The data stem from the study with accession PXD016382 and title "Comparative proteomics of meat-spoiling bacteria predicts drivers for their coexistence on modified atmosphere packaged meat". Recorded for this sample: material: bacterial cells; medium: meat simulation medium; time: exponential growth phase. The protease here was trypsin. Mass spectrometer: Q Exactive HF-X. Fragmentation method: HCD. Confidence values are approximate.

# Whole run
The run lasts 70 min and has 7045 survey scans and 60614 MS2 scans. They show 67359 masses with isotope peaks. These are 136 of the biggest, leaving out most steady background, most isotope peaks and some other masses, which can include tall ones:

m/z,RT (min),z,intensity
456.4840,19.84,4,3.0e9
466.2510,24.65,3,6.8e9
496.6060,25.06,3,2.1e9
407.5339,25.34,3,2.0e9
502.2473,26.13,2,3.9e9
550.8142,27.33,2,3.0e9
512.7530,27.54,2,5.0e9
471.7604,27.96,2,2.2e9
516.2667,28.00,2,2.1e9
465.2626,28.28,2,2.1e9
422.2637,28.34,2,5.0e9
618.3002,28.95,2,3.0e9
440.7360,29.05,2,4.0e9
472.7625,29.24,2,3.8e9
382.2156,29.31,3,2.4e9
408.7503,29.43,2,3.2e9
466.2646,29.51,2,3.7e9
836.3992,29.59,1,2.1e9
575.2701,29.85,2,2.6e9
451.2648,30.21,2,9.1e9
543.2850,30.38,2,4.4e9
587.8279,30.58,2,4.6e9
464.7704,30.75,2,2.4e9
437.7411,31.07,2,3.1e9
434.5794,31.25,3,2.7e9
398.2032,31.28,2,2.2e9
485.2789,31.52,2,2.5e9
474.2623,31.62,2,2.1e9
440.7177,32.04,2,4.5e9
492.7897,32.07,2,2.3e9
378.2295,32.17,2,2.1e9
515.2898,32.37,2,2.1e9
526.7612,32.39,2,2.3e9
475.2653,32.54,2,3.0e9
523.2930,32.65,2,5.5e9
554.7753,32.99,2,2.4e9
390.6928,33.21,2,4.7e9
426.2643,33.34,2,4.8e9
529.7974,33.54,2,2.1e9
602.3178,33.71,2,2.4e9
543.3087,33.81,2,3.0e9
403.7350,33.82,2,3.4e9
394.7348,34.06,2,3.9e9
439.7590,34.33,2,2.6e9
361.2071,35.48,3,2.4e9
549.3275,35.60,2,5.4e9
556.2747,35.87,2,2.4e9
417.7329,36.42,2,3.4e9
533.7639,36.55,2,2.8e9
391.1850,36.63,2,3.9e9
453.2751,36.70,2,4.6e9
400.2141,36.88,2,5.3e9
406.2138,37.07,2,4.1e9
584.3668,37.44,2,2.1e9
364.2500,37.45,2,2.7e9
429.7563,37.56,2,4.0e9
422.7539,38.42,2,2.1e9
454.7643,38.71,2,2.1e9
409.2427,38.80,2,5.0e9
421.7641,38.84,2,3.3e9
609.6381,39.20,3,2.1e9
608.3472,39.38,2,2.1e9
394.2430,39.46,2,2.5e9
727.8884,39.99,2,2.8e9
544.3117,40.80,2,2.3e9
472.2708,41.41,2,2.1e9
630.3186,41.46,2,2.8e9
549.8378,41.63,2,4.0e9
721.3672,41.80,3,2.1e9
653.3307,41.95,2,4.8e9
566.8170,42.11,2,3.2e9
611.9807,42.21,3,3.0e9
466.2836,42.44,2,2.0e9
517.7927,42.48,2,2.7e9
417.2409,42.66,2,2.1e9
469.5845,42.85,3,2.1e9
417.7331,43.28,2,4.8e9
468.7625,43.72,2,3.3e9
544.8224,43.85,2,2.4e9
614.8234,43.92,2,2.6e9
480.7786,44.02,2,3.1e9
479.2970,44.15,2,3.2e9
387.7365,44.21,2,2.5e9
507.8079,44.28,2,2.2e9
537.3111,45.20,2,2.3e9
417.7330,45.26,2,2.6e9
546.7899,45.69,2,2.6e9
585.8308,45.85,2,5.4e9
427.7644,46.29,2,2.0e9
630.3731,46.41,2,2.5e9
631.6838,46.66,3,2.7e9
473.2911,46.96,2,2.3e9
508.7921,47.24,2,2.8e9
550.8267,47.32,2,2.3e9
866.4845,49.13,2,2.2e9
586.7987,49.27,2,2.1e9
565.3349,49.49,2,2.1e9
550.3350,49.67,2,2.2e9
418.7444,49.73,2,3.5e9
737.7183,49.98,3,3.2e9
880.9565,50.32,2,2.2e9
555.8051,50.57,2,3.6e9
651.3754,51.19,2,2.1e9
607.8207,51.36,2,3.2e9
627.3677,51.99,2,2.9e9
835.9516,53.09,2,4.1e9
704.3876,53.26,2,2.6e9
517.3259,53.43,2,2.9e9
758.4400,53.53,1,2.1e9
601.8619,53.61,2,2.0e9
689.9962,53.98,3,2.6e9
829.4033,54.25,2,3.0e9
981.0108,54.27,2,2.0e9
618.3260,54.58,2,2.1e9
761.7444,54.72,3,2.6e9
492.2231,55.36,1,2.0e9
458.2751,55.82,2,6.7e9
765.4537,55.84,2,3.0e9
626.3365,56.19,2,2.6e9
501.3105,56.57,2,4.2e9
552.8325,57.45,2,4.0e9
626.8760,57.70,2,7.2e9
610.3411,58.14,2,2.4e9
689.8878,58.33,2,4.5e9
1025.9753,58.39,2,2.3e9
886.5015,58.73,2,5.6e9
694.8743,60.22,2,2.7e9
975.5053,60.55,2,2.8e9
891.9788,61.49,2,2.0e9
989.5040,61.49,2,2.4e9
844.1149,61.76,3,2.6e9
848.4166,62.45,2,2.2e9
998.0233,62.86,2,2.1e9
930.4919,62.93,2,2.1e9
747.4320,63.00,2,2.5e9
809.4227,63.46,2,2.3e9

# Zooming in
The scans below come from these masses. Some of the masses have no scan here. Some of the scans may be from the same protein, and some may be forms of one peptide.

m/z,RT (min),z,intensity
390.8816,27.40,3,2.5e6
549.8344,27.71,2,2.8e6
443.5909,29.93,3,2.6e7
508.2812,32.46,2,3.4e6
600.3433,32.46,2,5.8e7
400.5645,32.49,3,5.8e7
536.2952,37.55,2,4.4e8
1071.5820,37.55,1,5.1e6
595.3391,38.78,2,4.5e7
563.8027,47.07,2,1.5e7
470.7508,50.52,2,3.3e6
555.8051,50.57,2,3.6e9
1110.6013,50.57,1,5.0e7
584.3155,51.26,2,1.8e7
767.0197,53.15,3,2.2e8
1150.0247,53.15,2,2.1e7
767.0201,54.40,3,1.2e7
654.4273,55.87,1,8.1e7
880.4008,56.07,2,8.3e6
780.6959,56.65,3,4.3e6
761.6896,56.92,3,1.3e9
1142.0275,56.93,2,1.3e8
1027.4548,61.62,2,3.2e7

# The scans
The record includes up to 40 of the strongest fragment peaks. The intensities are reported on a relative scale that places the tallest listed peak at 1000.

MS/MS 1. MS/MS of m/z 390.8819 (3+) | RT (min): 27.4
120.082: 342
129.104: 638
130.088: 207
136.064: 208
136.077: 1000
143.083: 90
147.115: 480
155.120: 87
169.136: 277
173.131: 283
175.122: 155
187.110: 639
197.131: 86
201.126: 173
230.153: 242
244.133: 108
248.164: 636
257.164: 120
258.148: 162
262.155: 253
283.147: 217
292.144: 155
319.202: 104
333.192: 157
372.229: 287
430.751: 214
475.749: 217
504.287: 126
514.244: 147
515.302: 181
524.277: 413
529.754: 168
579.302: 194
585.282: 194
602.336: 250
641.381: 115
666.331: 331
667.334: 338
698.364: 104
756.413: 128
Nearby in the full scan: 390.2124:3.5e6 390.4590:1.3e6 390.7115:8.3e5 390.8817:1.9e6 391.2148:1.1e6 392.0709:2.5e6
Ion assignments:
147.115: y1
430.751: y7++
504.287: y8++
130.088: y1-NH3
258.148: y2-NH3
283.147: a2
120.082: imm(F)
136.077: imm(Y)
Suggested sequence: YFATK(+57.02)EVQK (0.20) / (+57.02)-YFATKEVQK (0.10) / YFATKE(+57.02)VQK (0.10)
The site of the modification is ambiguous.

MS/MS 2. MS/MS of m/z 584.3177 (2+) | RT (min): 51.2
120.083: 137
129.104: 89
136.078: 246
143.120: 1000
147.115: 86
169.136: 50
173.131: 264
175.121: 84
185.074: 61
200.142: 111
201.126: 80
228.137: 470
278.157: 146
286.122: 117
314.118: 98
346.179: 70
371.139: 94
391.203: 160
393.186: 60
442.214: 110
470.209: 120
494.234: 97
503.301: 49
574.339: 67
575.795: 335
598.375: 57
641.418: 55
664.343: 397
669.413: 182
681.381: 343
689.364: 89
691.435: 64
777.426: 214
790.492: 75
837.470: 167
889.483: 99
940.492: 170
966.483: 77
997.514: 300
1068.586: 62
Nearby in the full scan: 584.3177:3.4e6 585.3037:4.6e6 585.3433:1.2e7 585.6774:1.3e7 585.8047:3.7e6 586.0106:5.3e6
Ion assignments:
147.115: y1
278.157: y2
393.186: y3
494.234: y4
664.343: y6
777.426: y7
940.492: y8
997.514: y9
228.137: b2
391.203: b3
129.104: y1-H2O
143.120: a1
200.142: a2
136.078: imm(Y)
Suggested sequence: (+57.02)-LGYIGLTDMK (0.85)

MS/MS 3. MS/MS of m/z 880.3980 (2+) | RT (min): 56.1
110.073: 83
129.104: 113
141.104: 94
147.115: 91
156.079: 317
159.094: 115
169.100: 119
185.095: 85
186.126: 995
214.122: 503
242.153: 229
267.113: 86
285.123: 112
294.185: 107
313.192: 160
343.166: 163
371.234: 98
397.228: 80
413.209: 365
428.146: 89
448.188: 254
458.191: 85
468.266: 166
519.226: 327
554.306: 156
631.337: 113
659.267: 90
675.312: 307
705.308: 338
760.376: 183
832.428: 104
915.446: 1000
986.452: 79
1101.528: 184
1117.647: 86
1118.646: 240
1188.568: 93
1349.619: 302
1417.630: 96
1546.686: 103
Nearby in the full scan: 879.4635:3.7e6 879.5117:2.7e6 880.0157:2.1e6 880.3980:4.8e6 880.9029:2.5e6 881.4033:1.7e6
Ion assignments:
156.079: y1
285.123: y2
448.188: y3
519.226: y4
705.308: y5
915.446: y7
1101.528: y8
1188.568: y9
1417.630: y11
1546.686: y12
214.122: b2
343.166: b3
458.191: b4
659.267: b6
267.113: y2-H2O
186.126: a2
397.228: internal-WPI
468.266: internal-PIWA
760.376: internal-PIWAYE
110.073: imm(H)
159.094: imm(W)
Suggested sequence: NVEDNSWPIWAYEH (0.99)

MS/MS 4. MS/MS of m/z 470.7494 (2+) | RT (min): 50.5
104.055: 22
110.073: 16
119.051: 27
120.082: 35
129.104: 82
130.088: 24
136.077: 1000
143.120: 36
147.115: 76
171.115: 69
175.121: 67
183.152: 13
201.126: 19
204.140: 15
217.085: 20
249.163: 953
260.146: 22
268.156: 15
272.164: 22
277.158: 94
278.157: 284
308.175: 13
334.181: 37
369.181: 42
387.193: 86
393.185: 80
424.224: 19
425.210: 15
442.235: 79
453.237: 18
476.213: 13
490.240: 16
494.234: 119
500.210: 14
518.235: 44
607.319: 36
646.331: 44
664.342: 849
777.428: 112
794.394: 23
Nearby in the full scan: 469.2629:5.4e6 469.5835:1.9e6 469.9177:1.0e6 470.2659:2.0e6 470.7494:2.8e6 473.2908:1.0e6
Against scan 2, the neutral mass is about 227.14 Da lighter. The peaks in common include scan 2's y1, y2, y3, y4, y6 and y7.
Ion assignments:
147.115: y1
278.157: y2
393.185: y3
494.234: y4
607.319: y5
664.342: y6
777.428: y7
277.158: b2
334.181: b3
129.104: y1-H2O
130.088: y1-NH3
260.146: y2-H2O
646.331: y6-H2O
249.163: a2
143.120: internal-IG-CO
171.115: internal-IG
217.085: internal-TD
272.164: internal-GLT
387.193: internal-GLTD
104.055: imm(M)
136.077: imm(Y)
Suggested sequence: YIGLTDMK (0.99)

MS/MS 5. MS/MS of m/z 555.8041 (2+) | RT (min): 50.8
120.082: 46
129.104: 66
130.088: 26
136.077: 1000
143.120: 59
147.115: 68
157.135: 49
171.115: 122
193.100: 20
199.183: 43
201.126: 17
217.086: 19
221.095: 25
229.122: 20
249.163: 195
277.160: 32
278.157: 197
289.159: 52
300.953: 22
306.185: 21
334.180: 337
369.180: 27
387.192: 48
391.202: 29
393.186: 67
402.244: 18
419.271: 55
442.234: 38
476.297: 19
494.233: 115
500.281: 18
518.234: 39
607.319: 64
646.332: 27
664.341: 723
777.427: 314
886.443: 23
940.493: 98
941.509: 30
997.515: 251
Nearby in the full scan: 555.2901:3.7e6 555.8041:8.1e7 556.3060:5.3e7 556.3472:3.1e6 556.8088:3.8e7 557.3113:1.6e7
Relative to scan 2, this peptide measures about 57.03 Da lighter. The peaks in common include that scan's y1, y2, y3, y4, y6, y7, y8 and y9. Shifted by that mass: scan 2's b2 to 171.115, b3 to 334.180.
Ion assignments:
147.115: y1
278.157: y2
393.186: y3
494.233: y4
607.319: y5
664.341: y6
777.427: y7
940.493: y8
997.515: y9
171.115: b2
334.180: b3
129.104: y1-H2O
130.088: y1-NH3
646.332: y6-H2O
143.120: a2
306.185: a3
193.100: internal-GY-CO
217.086: internal-TD
221.095: internal-GY
249.163: internal-YI-CO
277.160: internal-YI
387.192: internal-GLTD
391.202: internal-GYIG
136.077: imm(Y)
Suggested sequence: LGYIGLTDMK (0.99)

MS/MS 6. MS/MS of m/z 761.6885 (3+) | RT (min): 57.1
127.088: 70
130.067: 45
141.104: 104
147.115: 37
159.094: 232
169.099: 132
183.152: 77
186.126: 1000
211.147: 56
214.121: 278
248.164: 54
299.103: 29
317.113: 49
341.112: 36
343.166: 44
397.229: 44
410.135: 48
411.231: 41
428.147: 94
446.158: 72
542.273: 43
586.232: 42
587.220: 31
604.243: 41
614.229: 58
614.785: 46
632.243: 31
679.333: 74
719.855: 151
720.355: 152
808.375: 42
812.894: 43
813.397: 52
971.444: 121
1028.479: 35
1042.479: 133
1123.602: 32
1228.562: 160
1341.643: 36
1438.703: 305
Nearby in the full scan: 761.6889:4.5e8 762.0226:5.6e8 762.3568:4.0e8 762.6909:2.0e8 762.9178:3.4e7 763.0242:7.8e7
Relative to scan 3, the neutral mass is about 523.26 Da heavier. The peaks in common include scan 3's b2 and b3. Shifted by that mass: that scan's y1 to 679.333 (y5 here), y2 to 808.375 (y6 here), y3 to 971.444 (y7 here), y4 to 1042.479 (y8 here), y5 to 1228.562 (y9 here).
Ion assignments:
147.115: y1
248.164: y2
411.231: y3
542.273: y4
679.333: y5
808.375: y6
971.444: y7
1042.479: y8
1228.562: y9
614.785: y9++
1341.643: y10
1438.703: y11
719.855: y11++
812.894: y12++
214.121: b2
343.166: b3
186.126: a2
183.152: internal-PI-CO
211.147: internal-PI
299.103: internal-DNS-H2O
317.113: internal-DNS
397.229: internal-WPI
446.158: internal-EDNS
159.094: imm(W)
720.355: y11++ iso1
813.397: y12++ iso1
Suggested sequence: NVEDNSWPIWAYEHMYTK (0.99)

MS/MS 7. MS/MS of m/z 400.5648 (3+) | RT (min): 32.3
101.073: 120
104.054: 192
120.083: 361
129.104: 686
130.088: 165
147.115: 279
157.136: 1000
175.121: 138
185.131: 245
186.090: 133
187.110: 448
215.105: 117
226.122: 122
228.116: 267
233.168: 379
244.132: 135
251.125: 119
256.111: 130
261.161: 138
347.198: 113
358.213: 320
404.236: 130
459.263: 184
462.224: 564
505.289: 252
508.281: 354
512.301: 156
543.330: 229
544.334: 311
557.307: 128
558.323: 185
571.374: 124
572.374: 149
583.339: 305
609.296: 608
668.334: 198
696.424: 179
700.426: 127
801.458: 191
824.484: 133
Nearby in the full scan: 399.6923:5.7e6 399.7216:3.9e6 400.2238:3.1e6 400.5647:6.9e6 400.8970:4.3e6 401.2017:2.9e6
Ion assignments:
147.115: y1
261.161: y2
358.213: y3
459.263: y4
801.458: y7
508.281: y9++
185.131: b2
129.104: y1-H2O
130.088: y1-NH3
244.132: y2-NH3
157.136: a2
Suggested sequence: ALDVDKVTPNK (0.99)

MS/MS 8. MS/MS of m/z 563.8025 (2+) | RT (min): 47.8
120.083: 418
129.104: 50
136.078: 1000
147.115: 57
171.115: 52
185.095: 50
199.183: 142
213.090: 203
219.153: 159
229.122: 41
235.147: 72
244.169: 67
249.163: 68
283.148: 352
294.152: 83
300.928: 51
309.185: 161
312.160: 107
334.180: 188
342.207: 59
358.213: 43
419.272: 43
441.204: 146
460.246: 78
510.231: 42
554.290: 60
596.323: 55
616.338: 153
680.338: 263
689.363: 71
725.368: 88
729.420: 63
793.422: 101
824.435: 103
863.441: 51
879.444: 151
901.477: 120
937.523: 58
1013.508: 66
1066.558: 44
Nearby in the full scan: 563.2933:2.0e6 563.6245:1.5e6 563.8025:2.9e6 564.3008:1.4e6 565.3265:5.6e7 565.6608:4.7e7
Against scan 5, the neutral mass is about 16.00 Da heavier. Recurring here: scan 5's b2, b3 and y1. Shifted by that mass: that scan's y2 to 294.152, y4 to 510.231, y6 to 680.338, y7 to 793.422, y9 to 1013.508.
Ion assignments:
147.115: y1
294.152: y2
510.231: y4
312.160: y5++
680.338: y6
793.422: y7
1013.508: y9
171.115: b2
334.180: b3
129.104: y1-H2O
616.338: y6-CH4SO
729.420: y7-CH4SO
136.078: imm(Y)
Suggested sequence: LGYIGLTDM(+15.99)K (0.99)

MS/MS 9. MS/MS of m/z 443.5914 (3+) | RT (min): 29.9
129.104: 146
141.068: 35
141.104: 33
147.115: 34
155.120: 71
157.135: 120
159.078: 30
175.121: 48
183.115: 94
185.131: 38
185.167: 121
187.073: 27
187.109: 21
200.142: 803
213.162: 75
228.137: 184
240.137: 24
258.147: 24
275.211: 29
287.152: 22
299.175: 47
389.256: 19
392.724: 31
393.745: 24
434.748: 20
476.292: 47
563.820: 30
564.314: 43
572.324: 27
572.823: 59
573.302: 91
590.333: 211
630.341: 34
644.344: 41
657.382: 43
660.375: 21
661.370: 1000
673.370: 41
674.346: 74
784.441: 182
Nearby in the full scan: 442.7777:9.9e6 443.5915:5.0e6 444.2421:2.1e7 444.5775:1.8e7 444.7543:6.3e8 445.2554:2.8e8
Ion assignments: none made
Suggested sequence: no confident match

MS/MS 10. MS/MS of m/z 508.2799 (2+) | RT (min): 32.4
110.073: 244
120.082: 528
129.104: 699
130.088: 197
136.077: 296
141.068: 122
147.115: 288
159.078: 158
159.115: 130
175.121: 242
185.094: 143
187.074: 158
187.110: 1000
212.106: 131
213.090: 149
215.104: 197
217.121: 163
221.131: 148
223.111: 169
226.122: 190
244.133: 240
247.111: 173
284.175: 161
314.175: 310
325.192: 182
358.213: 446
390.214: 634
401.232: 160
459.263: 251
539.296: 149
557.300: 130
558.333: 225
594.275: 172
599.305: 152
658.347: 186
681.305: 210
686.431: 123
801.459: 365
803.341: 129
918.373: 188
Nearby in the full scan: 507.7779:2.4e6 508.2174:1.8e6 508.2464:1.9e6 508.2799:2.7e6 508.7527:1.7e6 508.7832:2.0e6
Compared with scan 7, this peptide measures about 184.13 Da lighter. The two peak together, so the shorter may have broken off the longer in the ion source. Recurring here: scan 7's y1, y3, y4 and y7.
Ion assignments:
147.115: y1
358.213: y3
459.263: y4
558.333: y5
686.431: y6
801.459: y7
401.232: y7++
215.104: b2
557.300: b5
658.347: b6
129.104: y1-H2O
130.088: y1-NH3
244.133: y2-NH3
221.131: y4-H2O++
187.110: a2
Suggested sequence: DVDKVTPNK (0.99)

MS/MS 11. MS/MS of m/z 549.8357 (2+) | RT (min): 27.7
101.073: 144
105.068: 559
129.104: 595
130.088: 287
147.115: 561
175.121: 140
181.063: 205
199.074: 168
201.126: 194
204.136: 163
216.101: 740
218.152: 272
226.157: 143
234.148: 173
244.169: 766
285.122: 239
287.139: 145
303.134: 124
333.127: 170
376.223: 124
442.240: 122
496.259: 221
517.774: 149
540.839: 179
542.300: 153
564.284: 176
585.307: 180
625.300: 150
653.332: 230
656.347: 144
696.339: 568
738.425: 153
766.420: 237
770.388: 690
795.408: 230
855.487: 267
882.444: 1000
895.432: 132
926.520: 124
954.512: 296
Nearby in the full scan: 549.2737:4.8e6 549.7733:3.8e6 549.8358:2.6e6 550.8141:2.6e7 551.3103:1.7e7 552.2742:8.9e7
Ion assignments:
147.115: y1
244.169: y2
542.300: b4
855.487: b7
129.104: y1-H2O
130.088: y1-NH3
738.425: b6-H2O
201.126: a2
Suggested sequence: EVQK(+57.02)TIVPK (0.20) / (+57.02)-EVQKTIVPK (0.05) / E(+57.02)VQKTIVPK (0.05)
The site of the modification is ambiguous.

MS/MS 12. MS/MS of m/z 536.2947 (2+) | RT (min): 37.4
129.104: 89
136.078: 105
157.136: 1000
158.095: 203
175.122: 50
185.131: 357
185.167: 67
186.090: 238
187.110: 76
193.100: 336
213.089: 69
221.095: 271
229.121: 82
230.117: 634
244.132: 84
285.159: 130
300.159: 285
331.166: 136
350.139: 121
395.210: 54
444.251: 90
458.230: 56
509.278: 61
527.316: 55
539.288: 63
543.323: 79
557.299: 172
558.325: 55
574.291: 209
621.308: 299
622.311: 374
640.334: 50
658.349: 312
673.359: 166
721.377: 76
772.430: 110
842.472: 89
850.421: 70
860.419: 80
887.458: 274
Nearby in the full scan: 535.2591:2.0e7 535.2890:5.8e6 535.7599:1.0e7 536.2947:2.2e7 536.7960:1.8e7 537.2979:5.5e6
Compared with scan 7, this peptide measures about 128.10 Da lighter. Shared peaks include that scan's b2. Shifted by that mass: that scan's y3 to 230.117 (y2 here), y4 to 331.166 (y3 here), y7 to 673.359 (y6 here).
Ion assignments:
230.117: y2
331.166: y3
673.359: y6
772.430: y7
887.458: y8
185.131: b2
300.159: b3
842.472: b8
213.089: y2-NH3
157.136: a2
229.121: internal-LD
244.132: internal-DK
444.251: internal-DKVT
458.230: internal-DVDK
Suggested sequence: ALDVDKVTPN (0.99)

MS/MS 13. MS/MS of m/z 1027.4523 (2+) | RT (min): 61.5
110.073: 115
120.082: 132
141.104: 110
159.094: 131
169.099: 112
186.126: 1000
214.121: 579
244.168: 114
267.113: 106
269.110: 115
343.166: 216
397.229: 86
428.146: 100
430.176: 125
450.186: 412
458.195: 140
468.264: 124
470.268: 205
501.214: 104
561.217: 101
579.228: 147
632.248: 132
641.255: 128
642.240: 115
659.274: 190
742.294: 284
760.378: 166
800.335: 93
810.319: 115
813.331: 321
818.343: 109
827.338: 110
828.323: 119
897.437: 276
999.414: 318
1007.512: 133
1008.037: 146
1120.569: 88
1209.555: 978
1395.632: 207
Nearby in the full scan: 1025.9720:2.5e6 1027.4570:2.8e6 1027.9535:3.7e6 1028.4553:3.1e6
Compared with scan 6, this peptide measures about 229.15 Da lighter. Shared peaks include scan 6's b2 and b3. Shifted by that mass: scan 6's y5 to 450.186 (y3 here), y6 to 579.228 (y4 here), y7 to 742.294 (y5 here), y8 to 813.331 (y6 here), y9 to 999.414 (y7 here).
Ion assignments:
450.186: y3
579.228: y4
742.294: y5
813.331: y6
999.414: y7
1209.555: y9
1395.632: y10
214.121: b2
343.166: b3
458.195: b4
659.274: b6
561.217: y4-H2O
641.255: b6-H2O
642.240: b6-NH3
827.338: b7-H2O
828.323: b7-NH3
186.126: a2
267.113: internal-EH
269.110: internal-HM
397.229: internal-WPI
430.176: internal-YEH
468.264: internal-PIWA
501.214: internal-AYEH
760.378: internal-PIWAYE
110.073: imm(H)
159.094: imm(W)
Suggested sequence: NVEDNSWPIWAYEHMY (0.99)

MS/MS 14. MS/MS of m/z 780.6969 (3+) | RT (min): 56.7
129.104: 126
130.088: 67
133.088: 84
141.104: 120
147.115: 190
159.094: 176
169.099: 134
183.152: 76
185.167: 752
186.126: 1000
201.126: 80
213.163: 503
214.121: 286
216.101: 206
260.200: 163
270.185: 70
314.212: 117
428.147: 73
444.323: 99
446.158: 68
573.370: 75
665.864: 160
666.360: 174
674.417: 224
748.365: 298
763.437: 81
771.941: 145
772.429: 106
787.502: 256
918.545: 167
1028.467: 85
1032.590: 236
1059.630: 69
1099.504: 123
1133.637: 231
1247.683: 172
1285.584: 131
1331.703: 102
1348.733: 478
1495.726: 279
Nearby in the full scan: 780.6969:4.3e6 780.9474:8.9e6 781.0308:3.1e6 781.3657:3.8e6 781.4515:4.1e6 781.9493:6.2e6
Ion assignments:
147.115: y1
1028.467: y7
1099.504: y8
1285.584: y9
1495.726: y11
748.365: y11++
214.121: b2
129.104: y1-H2O
130.088: y1-NH3
186.126: a2
446.158: internal-EDNS
159.094: imm(W)
Suggested sequence: NVEDNSWPIWAYEH(+57.02)MYTK (0.25) / NVEDNSWPIWAYEHM(+57.02)YTK (0.10)
The site of the modification is ambiguous.

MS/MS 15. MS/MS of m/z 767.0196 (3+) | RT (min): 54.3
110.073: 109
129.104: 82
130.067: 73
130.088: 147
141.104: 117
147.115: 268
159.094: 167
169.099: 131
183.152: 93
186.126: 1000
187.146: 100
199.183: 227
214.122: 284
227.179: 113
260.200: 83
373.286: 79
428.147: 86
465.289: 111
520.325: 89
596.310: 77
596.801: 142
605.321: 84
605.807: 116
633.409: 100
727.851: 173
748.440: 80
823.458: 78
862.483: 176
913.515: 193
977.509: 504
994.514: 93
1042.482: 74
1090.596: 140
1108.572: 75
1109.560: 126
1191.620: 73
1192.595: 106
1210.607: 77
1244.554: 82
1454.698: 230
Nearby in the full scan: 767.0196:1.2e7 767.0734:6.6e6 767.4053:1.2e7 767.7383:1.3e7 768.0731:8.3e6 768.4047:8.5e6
Relative to scan 6, this peptide measures about 15.99 Da heavier. The peaks in common include that scan's b2 and y1. Moved by the same mass, divided by the ion's charge: scan 6's y9 to 1244.554, y11 to 1454.698, y11++ to 727.851.
Ion assignments:
147.115: y1
1244.554: y9
1454.698: y11
727.851: y11++
214.122: b2
129.104: y1-H2O
130.088: y1-NH3
186.126: a2
110.073: imm(H)
159.094: imm(W)
Suggested sequence: NVEDNSWPIWAYEHM(+15.99)YTK (0.55)

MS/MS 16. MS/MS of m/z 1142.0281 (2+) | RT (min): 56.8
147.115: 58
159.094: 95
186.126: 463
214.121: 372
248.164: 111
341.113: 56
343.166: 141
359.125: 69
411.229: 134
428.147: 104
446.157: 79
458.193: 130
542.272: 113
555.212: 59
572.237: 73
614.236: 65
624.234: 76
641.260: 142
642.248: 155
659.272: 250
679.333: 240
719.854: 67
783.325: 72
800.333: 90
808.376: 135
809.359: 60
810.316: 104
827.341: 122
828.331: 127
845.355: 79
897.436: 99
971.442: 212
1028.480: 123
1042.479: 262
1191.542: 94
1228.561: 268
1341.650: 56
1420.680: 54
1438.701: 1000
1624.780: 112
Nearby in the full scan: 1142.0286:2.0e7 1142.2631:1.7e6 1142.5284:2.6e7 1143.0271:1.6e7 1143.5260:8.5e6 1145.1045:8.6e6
Same neutral mass as scan 6, in a different charge state and at about the same time. The peaks in common include that scan's y5, y6, y7, y8, y9, y10, y11 and y11++.
Ion assignments:
147.115: y1
248.164: y2
411.229: y3
542.272: y4
679.333: y5
808.376: y6
971.442: y7
1042.479: y8
1228.561: y9
1341.650: y10
1438.701: y11
719.854: y11++
1624.780: y12
214.121: b2
343.166: b3
458.193: b4
572.237: b5
659.272: b6
845.355: b7
1420.680: y11-H2O
555.212: b5-NH3
641.260: b6-H2O
642.248: b6-NH3
827.341: b7-H2O
828.331: b7-NH3
186.126: a2
341.113: internal-EDN-H2O
359.125: internal-EDN
446.157: internal-EDNS
159.094: imm(W)
Suggested sequence: NVEDNSWPIWAYEHMYTK (0.99)

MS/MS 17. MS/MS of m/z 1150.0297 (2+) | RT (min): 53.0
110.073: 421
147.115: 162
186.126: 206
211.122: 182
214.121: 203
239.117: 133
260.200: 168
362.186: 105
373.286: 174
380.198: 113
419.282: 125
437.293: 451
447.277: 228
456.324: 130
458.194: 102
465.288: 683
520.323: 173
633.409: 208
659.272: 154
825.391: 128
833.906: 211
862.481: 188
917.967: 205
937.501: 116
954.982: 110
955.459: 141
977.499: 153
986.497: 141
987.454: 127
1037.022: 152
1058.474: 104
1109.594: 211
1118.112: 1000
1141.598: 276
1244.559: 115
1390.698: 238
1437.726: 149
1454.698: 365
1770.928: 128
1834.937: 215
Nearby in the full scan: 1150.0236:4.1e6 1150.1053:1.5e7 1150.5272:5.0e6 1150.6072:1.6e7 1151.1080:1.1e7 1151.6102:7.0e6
Compared with scan 6, this peptide measures about 16.00 Da heavier. Shared peaks include that scan's b2 and y1. Shifted by that mass: that scan's y8 to 1058.474, y9 to 1244.559, y11 to 1454.698.
Ion assignments:
147.115: y1
1058.474: y8
1244.559: y9
1454.698: y11
214.121: b2
458.194: b4
659.272: b6
1390.698: y11-CH4SO
186.126: a2
110.073: imm(H)
Suggested sequence: NVEDNSWPIWAYEHM(+15.99)YTK (0.90)
Probable co-eluting peptide: IITHPNFNGNTLDNDIM(+15.99)LIK (2+), giving y2 260.200, y3 373.286, b4 465.288, y4 520.323, y5 633.409, y7 862.481, b8 937.501, b13 1437.726, y16 1834.937

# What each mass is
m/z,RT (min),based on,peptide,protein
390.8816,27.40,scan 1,YFATK(+57.02)EVQK (only a guess),"Phosphate-binding protein (A0A9Q3SWW7), if the peptide is right"
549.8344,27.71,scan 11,EVQK(+57.02)TIVPK (only a guess),"Phosphate-binding protein (A0A9Q3SWW7), if the peptide is right"
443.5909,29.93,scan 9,no label,-
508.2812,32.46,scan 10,DVDKVTPNK,Phosphate-binding protein (A0A9Q3SWW7)
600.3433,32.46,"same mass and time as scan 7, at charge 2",ALDVDKVTPNK,Phosphate-binding protein (A0A9Q3SWW7)
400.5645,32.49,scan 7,ALDVDKVTPNK,Phosphate-binding protein (A0A9Q3SWW7)
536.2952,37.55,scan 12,ALDVDKVTPN,Phosphate-binding protein (A0A9Q3SWW7)
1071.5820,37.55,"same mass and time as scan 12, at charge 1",ALDVDKVTPN,Phosphate-binding protein (A0A9Q3SWW7)
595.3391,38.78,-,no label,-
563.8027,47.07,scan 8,LGYIGLTDM(+15.99)K,Phosphate-binding protein (A0A9Q3SWW7)
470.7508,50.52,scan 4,YIGLTDMK,Phosphate-binding protein (A0A9Q3SWW7)
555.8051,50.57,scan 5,LGYIGLTDMK,Phosphate-binding protein (A0A9Q3SWW7)
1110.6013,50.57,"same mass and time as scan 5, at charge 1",LGYIGLTDMK,Phosphate-binding protein (A0A9Q3SWW7)
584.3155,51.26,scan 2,(+57.02)-LGYIGLTDMK,Phosphate-binding protein (A0A9Q3SWW7)
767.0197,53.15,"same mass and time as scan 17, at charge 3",NVEDNSWPIWAYEHM(+15.99)YTK,Phosphate-binding protein (A0A9Q3SWW7)
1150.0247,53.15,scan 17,NVEDNSWPIWAYEHM(+15.99)YTK,Phosphate-binding protein (A0A9Q3SWW7)
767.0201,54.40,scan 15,NVEDNSWPIWAYEHM(+15.99)YTK (uncertain),"Phosphate-binding protein (A0A9Q3SWW7), if the peptide is right"
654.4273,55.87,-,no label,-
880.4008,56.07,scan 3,NVEDNSWPIWAYEH,Phosphate-binding protein (A0A9Q3SWW7)
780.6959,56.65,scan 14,NVEDNSWPIWAYEH(+57.02)MYTK (only a guess),"Phosphate-binding protein (A0A9Q3SWW7), if the peptide is right"
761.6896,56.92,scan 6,NVEDNSWPIWAYEHMYTK,Phosphate-binding protein (A0A9Q3SWW7)
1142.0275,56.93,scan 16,NVEDNSWPIWAYEHMYTK,Phosphate-binding protein (A0A9Q3SWW7)
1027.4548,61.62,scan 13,NVEDNSWPIWAYEHMY,Phosphate-binding protein (A0A9Q3SWW7)

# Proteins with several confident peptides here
- Scans 2, 3, 4, 5, 6, 7, 8, 10, 12, 13, 16 and 17: 8 peptides of Phosphate-binding protein (C122C_0470, A0A9Q3SWW7). These scans cover residues 224-234, 236-253 and 280-289 of its 301 residues. Scans 1, 11, 14 and 15 may belong here too.